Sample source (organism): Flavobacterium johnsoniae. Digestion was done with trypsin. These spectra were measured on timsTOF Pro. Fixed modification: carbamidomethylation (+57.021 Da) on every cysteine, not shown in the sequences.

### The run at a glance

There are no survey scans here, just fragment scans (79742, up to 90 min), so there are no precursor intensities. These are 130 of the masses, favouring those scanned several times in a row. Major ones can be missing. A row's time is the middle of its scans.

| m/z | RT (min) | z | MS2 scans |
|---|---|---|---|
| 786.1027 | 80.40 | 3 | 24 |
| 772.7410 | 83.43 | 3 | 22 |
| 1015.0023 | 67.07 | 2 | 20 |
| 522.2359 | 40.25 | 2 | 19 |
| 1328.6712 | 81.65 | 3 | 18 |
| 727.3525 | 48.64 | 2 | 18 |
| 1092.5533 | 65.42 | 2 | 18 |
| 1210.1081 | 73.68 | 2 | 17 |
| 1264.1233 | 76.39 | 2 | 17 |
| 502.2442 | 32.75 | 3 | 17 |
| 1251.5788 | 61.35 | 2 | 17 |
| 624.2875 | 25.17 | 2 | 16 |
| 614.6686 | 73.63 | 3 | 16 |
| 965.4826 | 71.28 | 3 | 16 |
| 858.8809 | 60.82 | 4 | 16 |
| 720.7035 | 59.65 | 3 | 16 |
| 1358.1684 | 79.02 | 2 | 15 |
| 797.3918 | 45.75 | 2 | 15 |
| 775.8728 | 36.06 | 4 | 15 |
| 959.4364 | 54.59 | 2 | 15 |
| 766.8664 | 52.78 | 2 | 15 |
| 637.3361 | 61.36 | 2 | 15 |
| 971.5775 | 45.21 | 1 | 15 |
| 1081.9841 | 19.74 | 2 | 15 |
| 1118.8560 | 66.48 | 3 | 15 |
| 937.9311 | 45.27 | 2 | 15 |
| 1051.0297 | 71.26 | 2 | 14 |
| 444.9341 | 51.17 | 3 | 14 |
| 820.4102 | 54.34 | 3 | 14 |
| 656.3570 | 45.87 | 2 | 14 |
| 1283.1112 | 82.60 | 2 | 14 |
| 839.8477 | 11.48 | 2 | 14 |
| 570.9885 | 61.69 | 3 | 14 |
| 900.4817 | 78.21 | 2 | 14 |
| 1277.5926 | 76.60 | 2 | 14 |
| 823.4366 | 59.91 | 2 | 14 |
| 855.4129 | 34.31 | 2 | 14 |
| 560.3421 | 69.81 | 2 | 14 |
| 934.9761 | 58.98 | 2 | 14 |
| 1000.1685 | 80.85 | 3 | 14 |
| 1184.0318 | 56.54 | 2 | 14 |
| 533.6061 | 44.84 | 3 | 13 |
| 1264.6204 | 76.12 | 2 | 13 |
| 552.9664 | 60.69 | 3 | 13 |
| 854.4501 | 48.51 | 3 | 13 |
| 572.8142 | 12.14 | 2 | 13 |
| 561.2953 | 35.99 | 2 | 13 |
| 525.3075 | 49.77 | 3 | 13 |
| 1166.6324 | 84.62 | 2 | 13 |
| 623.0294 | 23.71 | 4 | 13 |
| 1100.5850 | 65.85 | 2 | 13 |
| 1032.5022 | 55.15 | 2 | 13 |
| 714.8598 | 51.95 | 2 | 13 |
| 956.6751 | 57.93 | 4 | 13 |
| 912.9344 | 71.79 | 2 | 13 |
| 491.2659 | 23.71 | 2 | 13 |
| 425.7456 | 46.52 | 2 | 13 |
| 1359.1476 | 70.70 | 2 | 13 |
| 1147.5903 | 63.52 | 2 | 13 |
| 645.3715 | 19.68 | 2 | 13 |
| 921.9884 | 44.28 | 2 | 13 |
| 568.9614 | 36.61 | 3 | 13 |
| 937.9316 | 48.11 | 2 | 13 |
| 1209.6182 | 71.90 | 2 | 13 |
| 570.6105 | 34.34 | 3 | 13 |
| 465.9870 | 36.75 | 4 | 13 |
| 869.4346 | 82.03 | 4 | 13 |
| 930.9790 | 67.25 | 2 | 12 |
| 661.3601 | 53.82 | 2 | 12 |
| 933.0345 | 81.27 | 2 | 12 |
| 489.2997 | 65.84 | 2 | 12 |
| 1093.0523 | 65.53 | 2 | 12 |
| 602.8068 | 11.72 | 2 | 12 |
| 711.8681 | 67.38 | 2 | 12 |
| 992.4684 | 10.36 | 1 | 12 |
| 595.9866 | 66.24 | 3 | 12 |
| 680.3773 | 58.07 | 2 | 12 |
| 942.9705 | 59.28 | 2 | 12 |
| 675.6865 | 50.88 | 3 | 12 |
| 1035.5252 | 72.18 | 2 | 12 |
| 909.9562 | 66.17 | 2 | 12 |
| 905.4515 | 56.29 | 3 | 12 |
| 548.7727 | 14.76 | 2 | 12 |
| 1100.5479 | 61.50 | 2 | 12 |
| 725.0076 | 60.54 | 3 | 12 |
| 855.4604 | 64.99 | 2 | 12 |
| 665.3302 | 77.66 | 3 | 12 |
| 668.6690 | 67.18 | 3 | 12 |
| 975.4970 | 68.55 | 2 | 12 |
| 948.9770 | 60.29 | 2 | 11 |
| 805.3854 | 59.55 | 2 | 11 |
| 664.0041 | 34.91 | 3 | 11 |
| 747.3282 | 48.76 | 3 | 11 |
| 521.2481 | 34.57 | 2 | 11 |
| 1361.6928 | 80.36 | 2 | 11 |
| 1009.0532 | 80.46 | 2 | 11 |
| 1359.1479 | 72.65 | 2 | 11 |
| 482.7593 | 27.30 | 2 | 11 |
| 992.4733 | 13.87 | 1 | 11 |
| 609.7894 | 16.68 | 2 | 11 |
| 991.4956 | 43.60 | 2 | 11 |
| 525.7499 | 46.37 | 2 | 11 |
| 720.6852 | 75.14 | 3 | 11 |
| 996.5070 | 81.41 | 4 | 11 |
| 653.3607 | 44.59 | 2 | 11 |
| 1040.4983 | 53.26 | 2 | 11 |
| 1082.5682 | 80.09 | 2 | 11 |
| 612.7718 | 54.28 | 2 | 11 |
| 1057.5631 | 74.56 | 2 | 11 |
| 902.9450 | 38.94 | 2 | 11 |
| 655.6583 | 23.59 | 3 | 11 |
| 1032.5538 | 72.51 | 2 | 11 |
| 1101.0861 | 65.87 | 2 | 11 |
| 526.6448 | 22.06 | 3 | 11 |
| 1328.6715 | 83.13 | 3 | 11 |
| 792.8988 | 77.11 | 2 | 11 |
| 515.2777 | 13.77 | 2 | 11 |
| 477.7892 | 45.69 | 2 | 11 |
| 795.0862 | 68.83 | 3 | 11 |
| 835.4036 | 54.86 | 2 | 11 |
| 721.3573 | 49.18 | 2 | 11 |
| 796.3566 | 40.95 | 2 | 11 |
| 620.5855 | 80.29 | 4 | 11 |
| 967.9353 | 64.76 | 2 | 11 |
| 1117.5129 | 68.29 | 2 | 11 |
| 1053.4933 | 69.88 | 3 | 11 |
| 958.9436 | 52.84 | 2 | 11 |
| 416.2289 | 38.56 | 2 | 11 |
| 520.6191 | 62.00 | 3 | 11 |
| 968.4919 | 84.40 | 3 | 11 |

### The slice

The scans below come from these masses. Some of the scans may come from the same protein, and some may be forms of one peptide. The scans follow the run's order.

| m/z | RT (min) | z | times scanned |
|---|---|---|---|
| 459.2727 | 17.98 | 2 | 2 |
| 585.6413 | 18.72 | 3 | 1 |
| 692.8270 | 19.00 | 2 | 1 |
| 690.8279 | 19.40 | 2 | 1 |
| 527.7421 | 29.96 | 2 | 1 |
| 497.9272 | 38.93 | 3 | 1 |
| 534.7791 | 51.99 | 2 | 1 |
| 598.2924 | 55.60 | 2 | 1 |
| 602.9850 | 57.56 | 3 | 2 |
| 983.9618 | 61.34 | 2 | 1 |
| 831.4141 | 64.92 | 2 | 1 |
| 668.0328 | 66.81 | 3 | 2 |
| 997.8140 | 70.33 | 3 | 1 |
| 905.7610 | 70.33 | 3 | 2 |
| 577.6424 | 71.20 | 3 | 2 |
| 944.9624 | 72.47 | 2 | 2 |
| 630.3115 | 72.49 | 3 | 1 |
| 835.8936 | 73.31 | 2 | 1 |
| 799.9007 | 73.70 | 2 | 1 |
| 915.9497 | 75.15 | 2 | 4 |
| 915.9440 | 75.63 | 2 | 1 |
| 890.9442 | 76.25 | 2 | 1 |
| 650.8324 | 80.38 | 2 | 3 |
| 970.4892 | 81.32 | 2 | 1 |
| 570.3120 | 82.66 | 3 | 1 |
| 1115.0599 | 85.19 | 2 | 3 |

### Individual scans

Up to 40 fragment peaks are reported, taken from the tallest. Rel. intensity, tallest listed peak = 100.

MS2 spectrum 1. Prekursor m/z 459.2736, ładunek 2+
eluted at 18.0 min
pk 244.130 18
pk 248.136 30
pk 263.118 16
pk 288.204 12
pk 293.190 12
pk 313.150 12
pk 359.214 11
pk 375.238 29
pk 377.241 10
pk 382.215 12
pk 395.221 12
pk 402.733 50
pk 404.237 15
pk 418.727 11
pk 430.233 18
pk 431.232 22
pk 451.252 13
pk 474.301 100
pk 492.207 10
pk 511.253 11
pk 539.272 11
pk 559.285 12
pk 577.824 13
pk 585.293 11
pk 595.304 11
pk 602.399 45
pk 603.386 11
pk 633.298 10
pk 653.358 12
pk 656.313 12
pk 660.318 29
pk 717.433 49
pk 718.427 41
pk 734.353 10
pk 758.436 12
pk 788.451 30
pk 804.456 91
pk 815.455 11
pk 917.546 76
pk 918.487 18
Interpreted peaks: 244.130 (int. DK); 288.204 (y2); 293.190 (y5-NH3^2+); 359.214 (y6^2+); 375.238 (y3); 402.733 (y7^2+); 430.233 (int. SDKV); 474.301 (y4); 602.399 (y5); 717.433 (y6); 804.456 (y7); 917.546 (parent)
Likeliest peptide: ISDKVSLR [0.99]

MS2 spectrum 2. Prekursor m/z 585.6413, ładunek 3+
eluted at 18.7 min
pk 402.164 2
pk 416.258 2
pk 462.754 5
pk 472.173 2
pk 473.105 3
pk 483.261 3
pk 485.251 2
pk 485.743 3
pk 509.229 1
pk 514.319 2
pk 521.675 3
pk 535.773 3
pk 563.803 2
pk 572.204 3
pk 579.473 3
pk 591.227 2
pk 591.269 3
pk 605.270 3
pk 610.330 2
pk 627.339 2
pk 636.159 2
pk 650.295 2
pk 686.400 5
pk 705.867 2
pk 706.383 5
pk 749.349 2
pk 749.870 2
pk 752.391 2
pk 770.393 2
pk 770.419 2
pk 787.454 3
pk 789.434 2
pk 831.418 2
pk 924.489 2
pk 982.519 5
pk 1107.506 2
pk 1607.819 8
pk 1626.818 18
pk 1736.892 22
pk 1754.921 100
Interpreted peaks: 416.258 (y3); 462.754 (y8^2+); 686.400 (y6); 705.867 (y13^2+); 770.393 (y14^2+); 770.419 (y7-NH3); 787.454 (y7); 831.418 (b8); 924.489 (y8); 1626.818 (y15)
Likeliest peptide: KSETGNTIHTGNVQLR [0.90]

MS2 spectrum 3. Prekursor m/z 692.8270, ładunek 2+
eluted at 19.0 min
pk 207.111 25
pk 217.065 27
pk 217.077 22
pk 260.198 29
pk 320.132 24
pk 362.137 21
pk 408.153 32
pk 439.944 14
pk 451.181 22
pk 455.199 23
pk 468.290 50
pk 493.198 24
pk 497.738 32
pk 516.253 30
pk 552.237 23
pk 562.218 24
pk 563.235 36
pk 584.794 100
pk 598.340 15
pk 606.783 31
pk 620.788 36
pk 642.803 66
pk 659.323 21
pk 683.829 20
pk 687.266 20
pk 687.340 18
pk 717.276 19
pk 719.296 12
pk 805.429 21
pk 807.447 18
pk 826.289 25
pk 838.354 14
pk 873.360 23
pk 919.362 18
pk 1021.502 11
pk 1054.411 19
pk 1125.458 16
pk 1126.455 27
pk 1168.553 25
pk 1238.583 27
Interpreted peaks: 260.198 (y2); 451.181 (b4); 468.290 (y4); 562.218 (b5-H2O); 563.235 (b10^2+); 584.794 (y10^2+); 683.829 (parent-H2O^2+); 717.276 (b6); 805.429 (y7); 1021.502 (y9); 1054.411 (b9); 1125.458 (b10); 1168.553 (y10)
Likeliest peptide: TDFSEHAEHALK [0.99]

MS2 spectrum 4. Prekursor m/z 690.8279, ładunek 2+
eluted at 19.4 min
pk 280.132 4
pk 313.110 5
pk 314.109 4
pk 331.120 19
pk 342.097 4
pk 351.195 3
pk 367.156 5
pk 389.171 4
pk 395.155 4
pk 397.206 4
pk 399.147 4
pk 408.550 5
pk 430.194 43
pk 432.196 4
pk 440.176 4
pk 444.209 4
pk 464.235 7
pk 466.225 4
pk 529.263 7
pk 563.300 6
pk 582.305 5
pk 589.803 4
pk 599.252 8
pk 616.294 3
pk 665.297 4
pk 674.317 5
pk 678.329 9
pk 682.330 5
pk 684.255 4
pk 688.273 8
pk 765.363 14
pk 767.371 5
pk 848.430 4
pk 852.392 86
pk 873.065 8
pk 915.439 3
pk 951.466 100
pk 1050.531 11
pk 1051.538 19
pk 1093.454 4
Interpreted peaks: 313.110 (b3-H2O); 430.194 (b4); 464.235 (y4); 529.263 (b5); 563.300 (y5); 589.803 (y11^2+); 616.294 (b6); 678.329 (y6); 765.363 (y7); 852.392 (y8); 951.466 (y9); 1050.531 (y10)
Likeliest peptide: DSQVVSSDVTSEK [0.99]

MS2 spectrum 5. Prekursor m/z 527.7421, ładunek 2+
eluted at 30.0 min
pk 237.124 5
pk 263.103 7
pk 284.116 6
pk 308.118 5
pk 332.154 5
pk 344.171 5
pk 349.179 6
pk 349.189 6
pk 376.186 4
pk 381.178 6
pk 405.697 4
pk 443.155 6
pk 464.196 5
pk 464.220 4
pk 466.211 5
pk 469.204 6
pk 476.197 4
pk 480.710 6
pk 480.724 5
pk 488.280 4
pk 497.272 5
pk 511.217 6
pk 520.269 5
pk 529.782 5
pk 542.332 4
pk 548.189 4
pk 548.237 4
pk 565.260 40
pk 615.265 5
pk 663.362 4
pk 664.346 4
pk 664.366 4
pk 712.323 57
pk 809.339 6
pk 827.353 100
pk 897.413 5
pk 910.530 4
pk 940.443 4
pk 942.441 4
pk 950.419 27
Interpreted peaks: 263.103 (int. DF); 332.154 (y3-NH3); 349.179 (y3); 376.186 (int. LDF); 548.237 (y5-NH3); 565.260 (y5); 712.323 (y6); 809.339 (y7-H2O); 827.353 (y7); 940.443 (y8)
Likeliest peptide: NLDFTDSSR [0.99]

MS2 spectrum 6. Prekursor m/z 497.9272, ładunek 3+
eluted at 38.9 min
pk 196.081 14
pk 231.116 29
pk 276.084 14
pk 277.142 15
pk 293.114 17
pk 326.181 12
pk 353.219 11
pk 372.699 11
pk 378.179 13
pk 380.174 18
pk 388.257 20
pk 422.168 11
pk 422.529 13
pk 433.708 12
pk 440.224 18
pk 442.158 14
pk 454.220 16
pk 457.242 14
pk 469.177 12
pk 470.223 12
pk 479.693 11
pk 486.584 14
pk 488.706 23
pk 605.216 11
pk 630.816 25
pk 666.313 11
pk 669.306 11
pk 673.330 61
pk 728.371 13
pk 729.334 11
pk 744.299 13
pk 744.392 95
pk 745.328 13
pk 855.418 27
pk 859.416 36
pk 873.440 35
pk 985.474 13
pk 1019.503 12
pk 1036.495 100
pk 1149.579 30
Interpreted peaks: 372.699 (y7^2+); 388.257 (y3); 630.816 (y11-NH3^2+); 744.392 (y7); 855.418 (y8-H2O); 873.440 (y8); 1036.495 (y9); 1149.579 (y10)
Likeliest peptide: ITQIYEGT(-18.01)SEIQK [0.15]; ITQIYEGTS(-18.01)EIQK [0.15]; ITQIYEGTSE(-18.01)IQK [0.10]

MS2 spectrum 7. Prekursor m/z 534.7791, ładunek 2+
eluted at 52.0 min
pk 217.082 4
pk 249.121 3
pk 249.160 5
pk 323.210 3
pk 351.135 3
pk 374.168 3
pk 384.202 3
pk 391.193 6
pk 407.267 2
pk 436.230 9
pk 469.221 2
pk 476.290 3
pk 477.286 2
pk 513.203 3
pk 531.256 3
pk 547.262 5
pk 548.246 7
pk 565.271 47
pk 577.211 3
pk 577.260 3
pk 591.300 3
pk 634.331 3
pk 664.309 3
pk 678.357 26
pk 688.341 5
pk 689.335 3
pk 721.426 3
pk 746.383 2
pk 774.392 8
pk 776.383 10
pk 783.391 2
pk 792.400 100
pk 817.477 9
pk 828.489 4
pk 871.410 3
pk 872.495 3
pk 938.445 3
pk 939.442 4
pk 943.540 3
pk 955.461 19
Interpreted peaks: 249.160 (a2); 374.168 (b3-NH3); 391.193 (b3); 436.230 (y3); 547.262 (y4-H2O); 548.246 (y4-NH3); 565.271 (y4); 678.357 (y5); 774.392 (y6-H2O); 792.400 (y6); 938.445 (y7-NH3); 955.461 (y7)
Likeliest peptide: LYNIEFNR [0.99]

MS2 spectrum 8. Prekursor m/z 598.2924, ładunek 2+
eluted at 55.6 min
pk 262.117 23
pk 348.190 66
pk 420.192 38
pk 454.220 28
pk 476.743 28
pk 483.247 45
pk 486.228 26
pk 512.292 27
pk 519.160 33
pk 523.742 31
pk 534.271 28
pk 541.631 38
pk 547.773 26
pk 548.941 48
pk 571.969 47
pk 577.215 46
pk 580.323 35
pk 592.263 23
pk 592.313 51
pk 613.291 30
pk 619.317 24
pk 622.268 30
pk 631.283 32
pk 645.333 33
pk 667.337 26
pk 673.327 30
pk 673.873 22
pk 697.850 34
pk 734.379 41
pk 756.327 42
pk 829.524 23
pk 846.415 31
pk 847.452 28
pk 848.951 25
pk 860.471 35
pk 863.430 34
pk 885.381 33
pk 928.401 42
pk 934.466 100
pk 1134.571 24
Interpreted peaks: 262.117 (b2); 348.190 (y3); 734.379 (y6); 846.415 (y7-NH3); 863.430 (y7); 934.466 (y8)
Likeliest peptide: NFAEWSLSNK [0.90]

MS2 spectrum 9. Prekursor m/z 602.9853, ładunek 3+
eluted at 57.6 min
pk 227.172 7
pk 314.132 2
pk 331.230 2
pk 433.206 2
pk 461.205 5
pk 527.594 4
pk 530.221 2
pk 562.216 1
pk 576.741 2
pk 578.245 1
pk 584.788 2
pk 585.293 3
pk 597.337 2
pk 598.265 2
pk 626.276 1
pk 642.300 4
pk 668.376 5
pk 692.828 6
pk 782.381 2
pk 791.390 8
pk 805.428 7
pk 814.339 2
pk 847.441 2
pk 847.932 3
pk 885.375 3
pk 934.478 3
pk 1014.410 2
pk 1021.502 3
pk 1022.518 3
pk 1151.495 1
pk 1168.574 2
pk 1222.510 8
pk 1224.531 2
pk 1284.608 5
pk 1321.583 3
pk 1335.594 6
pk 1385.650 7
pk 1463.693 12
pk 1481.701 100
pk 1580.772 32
Compared with scan 3, the neutral mass is about 422.29 Da heavier. The peaks in common include scan 3's y7, y9, y10 and y10^2+.
Interpreted peaks: 227.172 (b2); 314.132 (int. PTD); 331.230 (y3); 461.205 (int. PTDF); 527.594 (y14^3+); 584.788 (y10^2+); 597.337 (y5); 642.300 (y11^2+); 668.376 (y6); 692.828 (y12^2+); 782.381 (y14-NH3^2+); 805.428 (y7); 847.441 (y15^2+); 934.478 (y8); 1021.502 (y9); 1168.574 (y10); 1463.693 (y13-H2O); 1481.701 (y13); 1580.772 (y14)
Likeliest peptide: ILVPTDFSEHAEHALK [0.99]

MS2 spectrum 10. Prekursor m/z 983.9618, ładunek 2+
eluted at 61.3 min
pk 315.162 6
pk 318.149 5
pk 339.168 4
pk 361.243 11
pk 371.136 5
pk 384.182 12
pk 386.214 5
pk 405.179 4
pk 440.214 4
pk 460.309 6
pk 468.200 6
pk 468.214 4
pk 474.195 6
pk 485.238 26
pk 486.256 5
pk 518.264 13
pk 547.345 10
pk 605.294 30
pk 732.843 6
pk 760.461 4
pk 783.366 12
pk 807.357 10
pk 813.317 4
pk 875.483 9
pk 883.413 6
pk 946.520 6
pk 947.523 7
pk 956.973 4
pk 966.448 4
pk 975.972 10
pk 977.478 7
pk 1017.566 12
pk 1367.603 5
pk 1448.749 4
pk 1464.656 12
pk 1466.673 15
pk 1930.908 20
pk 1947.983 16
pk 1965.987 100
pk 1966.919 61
Interpreted peaks: 315.162 (b3); 384.182 (b4-H2O); 485.238 (b5-H2O); 732.843 (y13^2+); 783.366 (y14^2+); 807.357 (y7); 883.413 (y16^2+); 977.478 (y9); 1367.603 (y12); 1464.656 (y13)
Likeliest peptide: SNLSTPEFNAVDTEMSPK [0.90]
Probable co-eluting peptide: GM(+15.99)ISLSTNEAADNVSVTLK, 2+, precursor 983.49. Ions: 318.149 (b3); 361.243 (y3); 405.179 (b4); 460.309 (y4); 518.264 (b5); 547.345 (y5); 605.294 (b6); 875.483 (y8); 946.520 (y9)

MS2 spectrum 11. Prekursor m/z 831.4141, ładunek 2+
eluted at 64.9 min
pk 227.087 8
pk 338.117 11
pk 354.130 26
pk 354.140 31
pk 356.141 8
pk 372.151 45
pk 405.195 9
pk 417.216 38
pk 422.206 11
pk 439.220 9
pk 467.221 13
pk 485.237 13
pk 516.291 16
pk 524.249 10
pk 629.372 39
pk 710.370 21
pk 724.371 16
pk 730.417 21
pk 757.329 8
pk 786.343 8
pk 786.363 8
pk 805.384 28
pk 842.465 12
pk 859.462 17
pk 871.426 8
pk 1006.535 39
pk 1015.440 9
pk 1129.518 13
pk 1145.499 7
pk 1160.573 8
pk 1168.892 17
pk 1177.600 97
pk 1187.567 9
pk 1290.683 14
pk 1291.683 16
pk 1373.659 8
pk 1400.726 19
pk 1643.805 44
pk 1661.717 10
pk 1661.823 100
Interpreted peaks: 354.140 (b3-H2O); 372.151 (b3); 417.216 (y3); 467.221 (b4-H2O); 485.237 (b4); 516.291 (y4); 524.249 (b5-H2O); 629.372 (y5); 730.417 (y6); 786.343 (b7-NH3); 859.462 (y7); 1006.535 (y8); 1015.440 (b9-H2O); 1129.518 (b10-NH3); 1160.573 (y10-NH3); 1177.600 (y10); 1290.683 (y11); 1291.683 (y11 isotope); 1373.659 (b12); 1400.726 (y12-H2O); 1661.823 (parent)
Likeliest peptide: ENQIGNFETLVQNR [0.99]

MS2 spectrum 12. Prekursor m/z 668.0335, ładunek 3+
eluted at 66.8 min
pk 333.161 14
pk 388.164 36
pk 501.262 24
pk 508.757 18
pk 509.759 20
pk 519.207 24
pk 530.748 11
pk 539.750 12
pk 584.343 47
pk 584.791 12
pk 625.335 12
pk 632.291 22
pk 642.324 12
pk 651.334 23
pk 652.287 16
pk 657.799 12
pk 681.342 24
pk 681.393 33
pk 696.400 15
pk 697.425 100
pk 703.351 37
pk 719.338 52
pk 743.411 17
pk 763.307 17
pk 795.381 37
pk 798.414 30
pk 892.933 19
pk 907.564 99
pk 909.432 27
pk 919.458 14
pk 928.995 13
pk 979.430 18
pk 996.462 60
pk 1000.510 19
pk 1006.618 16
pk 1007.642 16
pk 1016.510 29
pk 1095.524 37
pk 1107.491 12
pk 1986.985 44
Interpreted peaks: 539.750 (y9-NH3^2+); 584.343 (b5); 625.335 (int. PIVSNN); 681.342 (y5); 697.425 (b6); 795.381 (y6); 798.414 (b14^2+); 907.564 (b8); 909.432 (y7); 979.430 (y8-NH3); 996.462 (y8); 1006.618 (b9); 1095.524 (y9)
Likeliest peptide: IKENVLPIVSNNCNFIK [0.99]
Probable co-eluting peptide: CNLMLDKIPTVPM(+15.99)AQEK, 3+, precursor 668.67. Ions: 388.164 (b3); 519.207 (b4); 632.291 (b5); 719.338 (y6); 919.458 (y8); 1016.510 (y9)

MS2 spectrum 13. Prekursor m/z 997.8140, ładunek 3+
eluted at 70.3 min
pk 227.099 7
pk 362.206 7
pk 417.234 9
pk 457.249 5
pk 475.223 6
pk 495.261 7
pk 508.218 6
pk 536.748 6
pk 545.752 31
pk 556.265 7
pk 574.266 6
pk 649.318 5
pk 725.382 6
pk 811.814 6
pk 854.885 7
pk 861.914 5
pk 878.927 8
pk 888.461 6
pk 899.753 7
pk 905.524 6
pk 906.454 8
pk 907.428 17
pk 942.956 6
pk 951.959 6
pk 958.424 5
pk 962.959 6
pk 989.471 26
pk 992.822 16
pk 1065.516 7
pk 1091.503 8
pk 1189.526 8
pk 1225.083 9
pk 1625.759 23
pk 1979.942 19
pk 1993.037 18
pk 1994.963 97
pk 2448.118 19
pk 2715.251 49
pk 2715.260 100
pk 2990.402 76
Interpreted peaks: 362.206 (y3); 536.748 (y11-H2O^2+); 545.752 (y11^2+); 649.318 (y6); 854.885 (y16-H2O^2+); 942.956 (b18-NH3^2+); 1091.503 (b21-NH3^2+); 2448.118 (y24); 2715.260 (y27)
Likeliest peptide: YLPGLASGQIHGAFCLSEPEAGSDATSQK [0.60]

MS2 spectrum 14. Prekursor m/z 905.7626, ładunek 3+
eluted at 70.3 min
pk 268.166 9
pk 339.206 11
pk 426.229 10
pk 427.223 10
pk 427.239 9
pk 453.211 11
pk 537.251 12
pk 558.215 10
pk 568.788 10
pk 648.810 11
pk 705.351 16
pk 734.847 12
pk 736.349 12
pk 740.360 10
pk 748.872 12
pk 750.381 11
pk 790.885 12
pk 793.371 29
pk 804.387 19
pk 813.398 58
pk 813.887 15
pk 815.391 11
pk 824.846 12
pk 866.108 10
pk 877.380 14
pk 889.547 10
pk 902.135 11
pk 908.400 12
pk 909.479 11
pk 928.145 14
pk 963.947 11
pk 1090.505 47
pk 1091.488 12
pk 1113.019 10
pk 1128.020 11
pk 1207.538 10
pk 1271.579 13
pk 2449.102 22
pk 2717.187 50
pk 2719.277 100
Interpreted peaks: 268.166 (b3); 339.206 (b4); 426.229 (b5); 427.223 (int. LSEP); 537.251 (y11-NH3^2+); 568.788 (b12^2+); 648.810 (b13^2+); 705.351 (b14^2+); 736.349 (y7); 740.360 (b15-NH3^2+); 748.872 (b15^2+); 793.371 (y8); 804.387 (b16-H2O^2+); 813.398 (b16^2+); 1090.505 (y11); 1091.488 (b22^2+)
Likeliest peptide: PGLASGQIHGAFCLSEPEAGSDATSQK [0.90]

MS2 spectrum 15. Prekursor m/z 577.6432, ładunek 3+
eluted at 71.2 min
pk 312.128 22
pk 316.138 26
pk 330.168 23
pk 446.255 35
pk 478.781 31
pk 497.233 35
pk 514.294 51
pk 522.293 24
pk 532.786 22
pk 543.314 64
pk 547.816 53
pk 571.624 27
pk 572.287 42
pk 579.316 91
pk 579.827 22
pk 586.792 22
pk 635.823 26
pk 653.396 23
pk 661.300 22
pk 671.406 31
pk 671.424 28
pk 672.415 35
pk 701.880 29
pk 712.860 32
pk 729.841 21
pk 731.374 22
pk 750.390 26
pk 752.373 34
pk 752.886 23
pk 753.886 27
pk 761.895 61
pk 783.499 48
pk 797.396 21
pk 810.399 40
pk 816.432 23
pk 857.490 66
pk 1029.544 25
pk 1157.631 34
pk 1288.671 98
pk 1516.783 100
Interpreted peaks: 330.168 (b3); 446.255 (y4); 478.781 (y8^2+); 522.293 (y9^2+); 543.314 (y5); 579.316 (y10^2+); 635.823 (y11-H2O^2+); 653.396 (y6-H2O); 671.406 (y6); 750.390 (y13-NH3^2+); 857.490 (y7); 1157.631 (y10); 1288.671 (y11); 1516.783 (y13)
Likeliest peptide: TLDLMNSVWKPAVEK [0.99]

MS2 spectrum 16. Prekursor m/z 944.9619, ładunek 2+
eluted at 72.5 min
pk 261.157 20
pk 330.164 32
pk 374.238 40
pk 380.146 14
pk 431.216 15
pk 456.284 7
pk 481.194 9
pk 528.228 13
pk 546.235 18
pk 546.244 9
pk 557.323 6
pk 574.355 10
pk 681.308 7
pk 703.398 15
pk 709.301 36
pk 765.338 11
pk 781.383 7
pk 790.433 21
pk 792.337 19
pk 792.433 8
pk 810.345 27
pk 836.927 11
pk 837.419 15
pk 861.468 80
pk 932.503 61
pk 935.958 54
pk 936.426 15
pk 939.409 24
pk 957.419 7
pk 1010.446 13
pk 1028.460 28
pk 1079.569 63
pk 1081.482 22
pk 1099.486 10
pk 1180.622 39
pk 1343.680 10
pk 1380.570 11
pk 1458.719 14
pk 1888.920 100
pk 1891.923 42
Interpreted peaks: 261.157 (y2); 330.164 (b3); 374.238 (y3); 380.146 (int. TDY); 431.216 (b4); 456.284 (y4-NH3); 481.194 (int. TDYT); 528.228 (b5-H2O); 546.244 (b5); 557.323 (y5-NH3); 574.355 (y5); 681.308 (a6); 703.398 (y6); 709.301 (b6); 790.433 (y7); 792.337 (b7-H2O); 810.345 (b7); 836.927 (y15^2+); 861.468 (y8); 932.503 (y9); 935.958 (parent-H2O^2+); 939.409 (b8-H2O); 957.419 (b8); 1010.446 (b9-H2O); 1028.460 (b9); 1079.569 (y10); 1081.482 (b10-H2O); 1099.486 (b10); 1180.622 (y11); 1343.680 (y12); 1458.719 (y13); 1888.920 (parent)
Likeliest peptide: SELTDYTFAASETVLNK [0.99]

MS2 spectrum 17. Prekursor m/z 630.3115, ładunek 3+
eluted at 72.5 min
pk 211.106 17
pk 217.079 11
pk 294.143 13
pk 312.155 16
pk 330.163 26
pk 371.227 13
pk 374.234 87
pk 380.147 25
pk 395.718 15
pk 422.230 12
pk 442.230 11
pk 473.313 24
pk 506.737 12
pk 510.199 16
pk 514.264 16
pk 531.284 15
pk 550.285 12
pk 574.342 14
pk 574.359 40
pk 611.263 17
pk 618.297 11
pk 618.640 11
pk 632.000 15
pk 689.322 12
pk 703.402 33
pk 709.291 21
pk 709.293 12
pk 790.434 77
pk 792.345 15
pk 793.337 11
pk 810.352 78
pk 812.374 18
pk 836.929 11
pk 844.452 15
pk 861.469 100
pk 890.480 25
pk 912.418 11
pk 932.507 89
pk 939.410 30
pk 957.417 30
The same neutral mass as scan 16, at another charge and at about the same time. Recurring here: that scan's b8, y3, y5, y6, y7, y8, y9 and y15^2+.
Interpreted peaks: 217.079 (b2); 312.155 (b3-H2O); 330.163 (b3); 374.234 (y3); 380.147 (int. TDY); 395.718 (y7^2+); 422.230 (y8-H2O^2+); 473.313 (y4); 531.284 (y10-H2O^2+); 574.359 (y5); 703.402 (y6); 709.293 (b6); 790.434 (y7); 792.345 (b7-H2O); 810.352 (b7); 836.929 (y15^2+); 844.452 (y8-NH3); 861.469 (y8); 932.507 (y9); 939.410 (b8-H2O); 957.417 (b8)
Likeliest peptide: SELTDYTFAASETVLNK [0.99]

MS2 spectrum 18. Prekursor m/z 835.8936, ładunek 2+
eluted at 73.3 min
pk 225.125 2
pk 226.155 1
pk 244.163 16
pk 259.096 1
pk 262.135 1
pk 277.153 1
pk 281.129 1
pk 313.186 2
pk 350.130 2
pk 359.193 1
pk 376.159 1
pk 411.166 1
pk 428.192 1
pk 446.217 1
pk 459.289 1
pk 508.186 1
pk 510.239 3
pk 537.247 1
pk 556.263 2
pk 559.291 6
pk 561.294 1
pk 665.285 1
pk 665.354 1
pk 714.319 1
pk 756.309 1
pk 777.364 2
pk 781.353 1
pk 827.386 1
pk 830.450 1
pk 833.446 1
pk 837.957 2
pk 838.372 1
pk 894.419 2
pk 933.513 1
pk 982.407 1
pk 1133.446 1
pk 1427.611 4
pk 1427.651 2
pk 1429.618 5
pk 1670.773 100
Interpreted peaks: 226.155 (y2-H2O); 244.163 (y2); 359.193 (y3); 428.192 (b4-H2O); 559.291 (b5); 714.319 (b13^2+); 777.364 (y7); 827.386 (parent-NH3^2+); 894.419 (b8); 1427.611 (b13); 1670.773 (parent)
Likeliest peptide: KMGELGFMGMMVDPK [0.90]

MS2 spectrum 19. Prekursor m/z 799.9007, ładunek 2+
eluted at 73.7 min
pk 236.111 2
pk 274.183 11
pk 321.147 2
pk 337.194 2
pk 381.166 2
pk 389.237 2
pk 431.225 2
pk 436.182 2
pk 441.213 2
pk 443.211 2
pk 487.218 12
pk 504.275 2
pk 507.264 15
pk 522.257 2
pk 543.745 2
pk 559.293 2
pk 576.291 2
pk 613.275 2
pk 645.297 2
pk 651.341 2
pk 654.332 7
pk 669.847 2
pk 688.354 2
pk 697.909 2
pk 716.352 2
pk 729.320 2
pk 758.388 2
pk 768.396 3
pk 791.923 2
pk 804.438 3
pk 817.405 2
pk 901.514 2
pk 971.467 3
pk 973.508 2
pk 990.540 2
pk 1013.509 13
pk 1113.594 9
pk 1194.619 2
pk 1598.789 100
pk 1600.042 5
Interpreted peaks: 274.183 (y2); 487.218 (b4); 507.264 (y8^2+); 654.332 (y5); 817.405 (y6); 1013.509 (y8); 1598.789 (parent)
Likeliest peptide: (-17.03)-QLFDVPVYHQDVR [0.75]

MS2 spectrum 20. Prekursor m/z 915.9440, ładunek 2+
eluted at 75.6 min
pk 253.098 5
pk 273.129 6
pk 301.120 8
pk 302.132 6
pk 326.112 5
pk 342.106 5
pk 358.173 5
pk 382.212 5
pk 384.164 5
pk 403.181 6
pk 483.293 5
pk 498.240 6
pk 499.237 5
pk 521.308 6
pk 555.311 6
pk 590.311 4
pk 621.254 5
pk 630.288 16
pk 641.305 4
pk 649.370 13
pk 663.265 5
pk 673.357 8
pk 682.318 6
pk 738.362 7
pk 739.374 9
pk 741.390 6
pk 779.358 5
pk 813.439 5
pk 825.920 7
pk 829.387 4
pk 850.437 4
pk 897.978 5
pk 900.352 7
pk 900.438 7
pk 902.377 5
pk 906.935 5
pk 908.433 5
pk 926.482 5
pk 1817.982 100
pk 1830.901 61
Interpreted peaks: 384.164 (b3-H2O); 498.240 (b4-NH3); 521.308 (y4); 630.288 (b5); 649.370 (y5); 906.935 (parent-H2O^2+); 926.482 (y7)
Likeliest peptide: NWTLDGFANYQFVQK [0.90]

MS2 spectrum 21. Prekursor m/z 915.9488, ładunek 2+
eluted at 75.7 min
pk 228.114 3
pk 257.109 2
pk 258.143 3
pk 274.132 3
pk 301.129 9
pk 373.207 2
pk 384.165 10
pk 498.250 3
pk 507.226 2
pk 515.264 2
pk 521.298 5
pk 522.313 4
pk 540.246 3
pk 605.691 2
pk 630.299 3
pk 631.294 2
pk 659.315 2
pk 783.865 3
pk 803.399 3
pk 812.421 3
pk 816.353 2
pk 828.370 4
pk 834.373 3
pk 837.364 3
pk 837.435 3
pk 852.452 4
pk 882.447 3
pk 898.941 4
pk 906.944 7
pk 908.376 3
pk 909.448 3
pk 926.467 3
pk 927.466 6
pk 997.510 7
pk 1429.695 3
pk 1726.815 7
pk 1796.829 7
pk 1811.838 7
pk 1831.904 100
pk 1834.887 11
The same precursor as scan 20 and at about the same time. Recurring here: scan 20's b5, y4 and y7.
Interpreted peaks: 258.143 (y2-NH3); 301.129 (b2); 384.165 (b3-H2O); 515.264 (b4); 521.298 (y4); 630.299 (b5); 812.421 (y6); 816.353 (b7-H2O); 834.373 (b7); 906.944 (parent-H2O^2+); 909.448 (y7-NH3); 926.467 (y7); 997.510 (y8); 1429.695 (y12)
Likeliest peptide: NWTLDGFANYQFVQK [0.99]

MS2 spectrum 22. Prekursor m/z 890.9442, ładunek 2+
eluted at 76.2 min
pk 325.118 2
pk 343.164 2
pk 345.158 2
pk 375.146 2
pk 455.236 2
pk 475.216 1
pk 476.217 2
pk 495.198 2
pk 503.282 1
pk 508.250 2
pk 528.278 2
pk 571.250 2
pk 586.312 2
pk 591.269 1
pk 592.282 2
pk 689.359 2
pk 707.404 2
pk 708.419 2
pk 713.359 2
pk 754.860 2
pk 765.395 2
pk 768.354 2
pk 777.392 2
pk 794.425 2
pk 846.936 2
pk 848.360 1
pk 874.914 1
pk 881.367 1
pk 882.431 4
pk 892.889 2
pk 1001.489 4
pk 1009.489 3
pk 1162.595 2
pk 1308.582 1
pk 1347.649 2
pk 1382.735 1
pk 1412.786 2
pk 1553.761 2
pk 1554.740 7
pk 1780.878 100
Interpreted peaks: 571.250 (b5-H2O); 707.404 (y6); 768.354 (b13^2+); 777.392 (y13^2+); 882.431 (parent-NH3^2+); 1553.761 (y13); 1780.878 (parent)
Likeliest peptide: NIMTELENEFGKEVK [0.60]

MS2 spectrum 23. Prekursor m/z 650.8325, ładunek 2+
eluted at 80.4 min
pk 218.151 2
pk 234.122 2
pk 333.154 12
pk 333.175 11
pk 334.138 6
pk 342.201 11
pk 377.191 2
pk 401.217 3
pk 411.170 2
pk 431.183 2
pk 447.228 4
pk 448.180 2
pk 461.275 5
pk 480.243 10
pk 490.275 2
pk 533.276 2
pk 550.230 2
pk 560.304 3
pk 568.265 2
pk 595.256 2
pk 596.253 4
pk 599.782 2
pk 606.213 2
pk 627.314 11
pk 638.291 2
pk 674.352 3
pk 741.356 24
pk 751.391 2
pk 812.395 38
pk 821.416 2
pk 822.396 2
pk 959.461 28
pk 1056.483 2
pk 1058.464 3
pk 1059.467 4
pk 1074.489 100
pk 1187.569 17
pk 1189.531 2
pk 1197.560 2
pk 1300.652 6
Interpreted peaks: 218.151 (y2); 333.154 (int. FAN); 333.175 (y3); 334.138 (int. DFA); 342.201 (b3); 448.180 (int. DFAN); 480.243 (y4); 560.304 (b5); 627.314 (y5); 674.352 (b6); 741.356 (y6); 812.395 (y7); 821.416 (b7); 959.461 (y8); 1056.483 (y9-H2O); 1074.489 (y9); 1187.569 (y10); 1300.652 (parent)
Likeliest peptide: LLDFANFFDAK [0.99]

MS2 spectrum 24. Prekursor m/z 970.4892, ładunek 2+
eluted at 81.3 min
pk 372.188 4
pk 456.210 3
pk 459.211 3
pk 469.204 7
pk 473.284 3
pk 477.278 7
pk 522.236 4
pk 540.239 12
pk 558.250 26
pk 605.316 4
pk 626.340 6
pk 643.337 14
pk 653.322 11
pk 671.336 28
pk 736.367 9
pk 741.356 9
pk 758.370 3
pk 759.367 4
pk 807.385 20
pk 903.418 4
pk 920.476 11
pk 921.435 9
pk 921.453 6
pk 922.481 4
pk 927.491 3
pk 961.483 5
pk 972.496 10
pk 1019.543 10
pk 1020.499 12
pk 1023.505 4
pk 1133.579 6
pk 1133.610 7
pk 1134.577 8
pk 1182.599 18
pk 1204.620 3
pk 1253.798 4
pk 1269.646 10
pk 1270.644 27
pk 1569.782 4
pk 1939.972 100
Interpreted peaks: 372.188 (b5); 459.211 (int. EEIS); 469.204 (b6-H2O); 540.239 (b7-H2O); 558.250 (b7); 605.316 (y5); 643.337 (a8); 653.322 (b8-H2O); 671.336 (b8); 736.367 (y6); 758.370 (b9); 807.385 (y7); 903.418 (b10-H2O); 920.476 (y8); 921.435 (b10); 961.483 (parent-H2O^2+); 1019.543 (y9); 1020.499 (b11); 1133.579 (b12); 1182.599 (y10); 1204.620 (b13); 1269.646 (y11); 1939.972 (parent)
Likeliest peptide: GGSGLDAISYVIAMEEISK [0.99]

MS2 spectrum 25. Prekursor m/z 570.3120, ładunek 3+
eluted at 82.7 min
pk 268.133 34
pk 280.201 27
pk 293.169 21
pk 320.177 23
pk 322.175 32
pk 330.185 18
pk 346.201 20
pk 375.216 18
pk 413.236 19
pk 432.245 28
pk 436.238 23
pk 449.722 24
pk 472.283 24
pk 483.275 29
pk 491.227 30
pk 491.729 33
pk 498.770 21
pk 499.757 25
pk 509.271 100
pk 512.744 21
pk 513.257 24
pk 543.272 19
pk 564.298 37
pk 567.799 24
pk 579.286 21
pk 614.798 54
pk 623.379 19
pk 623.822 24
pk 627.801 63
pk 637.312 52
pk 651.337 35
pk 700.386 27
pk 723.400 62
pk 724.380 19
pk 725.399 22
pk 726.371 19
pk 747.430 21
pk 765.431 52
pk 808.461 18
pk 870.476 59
Interpreted peaks: 483.275 (y8-H2O^2+); 509.271 (y4); 651.337 (b6-H2O); 723.400 (y6); 726.371 (b7); 870.476 (y7)
Likeliest peptide: INQELAGLFTLFSQK [0.90]

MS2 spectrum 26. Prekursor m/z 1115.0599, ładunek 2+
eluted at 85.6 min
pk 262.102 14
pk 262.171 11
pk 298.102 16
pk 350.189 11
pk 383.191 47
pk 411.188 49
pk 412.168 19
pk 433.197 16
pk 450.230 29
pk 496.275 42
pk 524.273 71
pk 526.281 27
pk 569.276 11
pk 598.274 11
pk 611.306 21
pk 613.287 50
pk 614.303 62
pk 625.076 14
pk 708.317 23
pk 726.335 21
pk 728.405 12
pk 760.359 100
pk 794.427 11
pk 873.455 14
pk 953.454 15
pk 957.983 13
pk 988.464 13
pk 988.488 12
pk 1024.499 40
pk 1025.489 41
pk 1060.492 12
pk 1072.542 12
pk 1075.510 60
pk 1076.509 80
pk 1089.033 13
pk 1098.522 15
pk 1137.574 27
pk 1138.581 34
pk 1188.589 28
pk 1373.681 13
Interpreted peaks: 298.102 (b3-NH3); 411.188 (b4-NH3); 433.197 (y4-NH3); 450.230 (y4); 524.273 (b5-NH3); 611.306 (b6-NH3); 613.287 (y5); 726.335 (b7-NH3); 760.359 (y6); 873.455 (y7); 953.454 (b9-NH3); 957.983 (y17^2+); 988.464 (y8); 1024.499 (b10-NH3); 1075.510 (y9); 1076.509 (y9 isotope); 1137.574 (b11-NH3); 1138.581 (b11-NH3 isotope); 1188.589 (y10); 1373.681 (y12)
Likeliest peptide: QADLISDINALSDIFYTSSR [0.90]

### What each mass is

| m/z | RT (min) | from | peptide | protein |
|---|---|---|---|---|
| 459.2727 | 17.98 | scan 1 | ISDKVSLR | Uncharacterized protein (A5FMK1) |
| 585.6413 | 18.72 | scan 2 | KSETGNTIHTGNVQLR | Uncharacterized protein (A5FMK1) |
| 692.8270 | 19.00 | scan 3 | TDFSEHAEHALK | UspA domain protein (A5FJF6) |
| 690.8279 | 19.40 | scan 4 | DSQVVSSDVTSEK | Uncharacterized protein (A5FMK1) |
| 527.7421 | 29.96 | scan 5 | NLDFTDSSR | Uncharacterized protein (A5FMK1) |
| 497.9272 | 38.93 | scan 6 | ITQIYEGT(-18.01)SEIQK (only a guess) | Cyclohex-1-ene-1-carbonyl-CoA dehydrogenase (A0A1M5LF86), if the peptide is right |
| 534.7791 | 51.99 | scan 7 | LYNIEFNR | Uncharacterized protein (A5FMK1) |
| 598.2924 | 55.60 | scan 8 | NFAEWSLSNK | Peptidyl-dipeptidase Dcp Metallo peptidase. MEROPS family M03A (A0A1M5GA07) |
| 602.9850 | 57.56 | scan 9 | ILVPTDFSEHAEHALK | UspA domain protein (A5FJF6) |
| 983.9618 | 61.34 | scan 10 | SNLSTPEFNAVDTEMSPK | Peptidyl-dipeptidase Dcp Metallo peptidase. MEROPS family M03A (A0A1M5GA07) |
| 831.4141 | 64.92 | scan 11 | ENQIGNFETLVQNR | Uncharacterized protein (A5FMK1) |
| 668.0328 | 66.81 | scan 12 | IKENVLPIVSNNCNFIK | Peptidyl-dipeptidase Dcp Metallo peptidase. MEROPS family M03A (A0A1M5GA07) |
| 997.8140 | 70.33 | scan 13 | YLPGLASGQIHGAFCLSEPEAGSDATSQK (uncertain) | Cyclohex-1-ene-1-carbonyl-CoA dehydrogenase (A0A1M5LF86), if the peptide is right |
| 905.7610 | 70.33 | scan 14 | PGLASGQIHGAFCLSEPEAGSDATSQK | Cyclohex-1-ene-1-carbonyl-CoA dehydrogenase (A0A1M5LF86) |
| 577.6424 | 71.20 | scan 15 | TLDLMNSVWKPAVEK | Peptidyl-dipeptidase Dcp Metallo peptidase. MEROPS family M03A (A0A1M5GA07) |
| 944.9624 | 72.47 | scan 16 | SELTDYTFAASETVLNK | Aspartate kinase (A0A1M5H7T5) |
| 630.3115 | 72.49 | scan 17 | SELTDYTFAASETVLNK | Aspartate kinase (A0A1M5H7T5) |
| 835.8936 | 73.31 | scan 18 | KMGELGFMGMMVDPK | Cyclohex-1-ene-1-carbonyl-CoA dehydrogenase (A0A1M5LF86) |
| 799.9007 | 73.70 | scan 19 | (-17.03)-QLFDVPVYHQDVR (uncertain) | Peptidyl-dipeptidase Dcp Metallo peptidase. MEROPS family M03A (A0A1M5GA07), if the peptide is right |
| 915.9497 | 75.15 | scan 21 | NWTLDGFANYQFVQK | Uncharacterized protein (A5FMK1) |
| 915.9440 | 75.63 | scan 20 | NWTLDGFANYQFVQK | Uncharacterized protein (A5FMK1) |
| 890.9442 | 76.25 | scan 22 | NIMTELENEFGKEVK (uncertain) | Aspartate kinase (A0A1M5H7T5), if the peptide is right |
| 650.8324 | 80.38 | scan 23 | LLDFANFFDAK | UspA domain protein (A5FJF6) |
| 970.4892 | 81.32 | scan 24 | GGSGLDAISYVIAMEEISK | Cyclohex-1-ene-1-carbonyl-CoA dehydrogenase (A0A1M5LF86) |
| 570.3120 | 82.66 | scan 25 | INQELAGLFTLFSQK | Peptidyl-dipeptidase Dcp Metallo peptidase. MEROPS family M03A (A0A1M5GA07) |
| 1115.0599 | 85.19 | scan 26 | QADLISDINALSDIFYTSSR | Aspartate kinase (A0A1M5H7T5) |

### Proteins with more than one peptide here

- Scans 1, 2, 4, 5, 7, 11, 20 and 21: 7 peptides of Uncharacterized protein (Fjoh_0539, A5FMK1). These scans cover residues 107-119, 169-176, 548-562, 570-577, 768-776, 1040-1053 and 1125-1140 of its 1143 residues.
- Scans 3, 9 and 23: 3 peptides of UspA domain protein (Fjoh_1627, A5FJF6). These scans cover residues 4-19 and 169-179 of its 274 residues.
- Scans 8, 10, 12, 15 and 25: 5 peptides of Peptidyl-dipeptidase Dcp Metallo peptidase. MEROPS family M03A (SAMN05444388_101320, A0A1M5GA07). These scans cover residues 86-103, 166-180, 285-294, 302-316 and 441-457 of its 687 residues. Scan 19 may belong here too.
- Scans 14, 18 and 24: 3 peptides of Cyclohex-1-ene-1-carbonyl-CoA dehydrogenase (SAMN05444388_103441, A0A1M5LF86). These scans cover residues 44-58, 60-78 and 112-138 of its 380 residues. Scans 6 and 13 may belong here too.
- Scans 16, 17 and 26: 2 peptides of Aspartate kinase (SAMN05444388_101735, A0A1M5H7T5). These scans cover residues 86-122 of its 218 residues. Scan 22 may belong here too.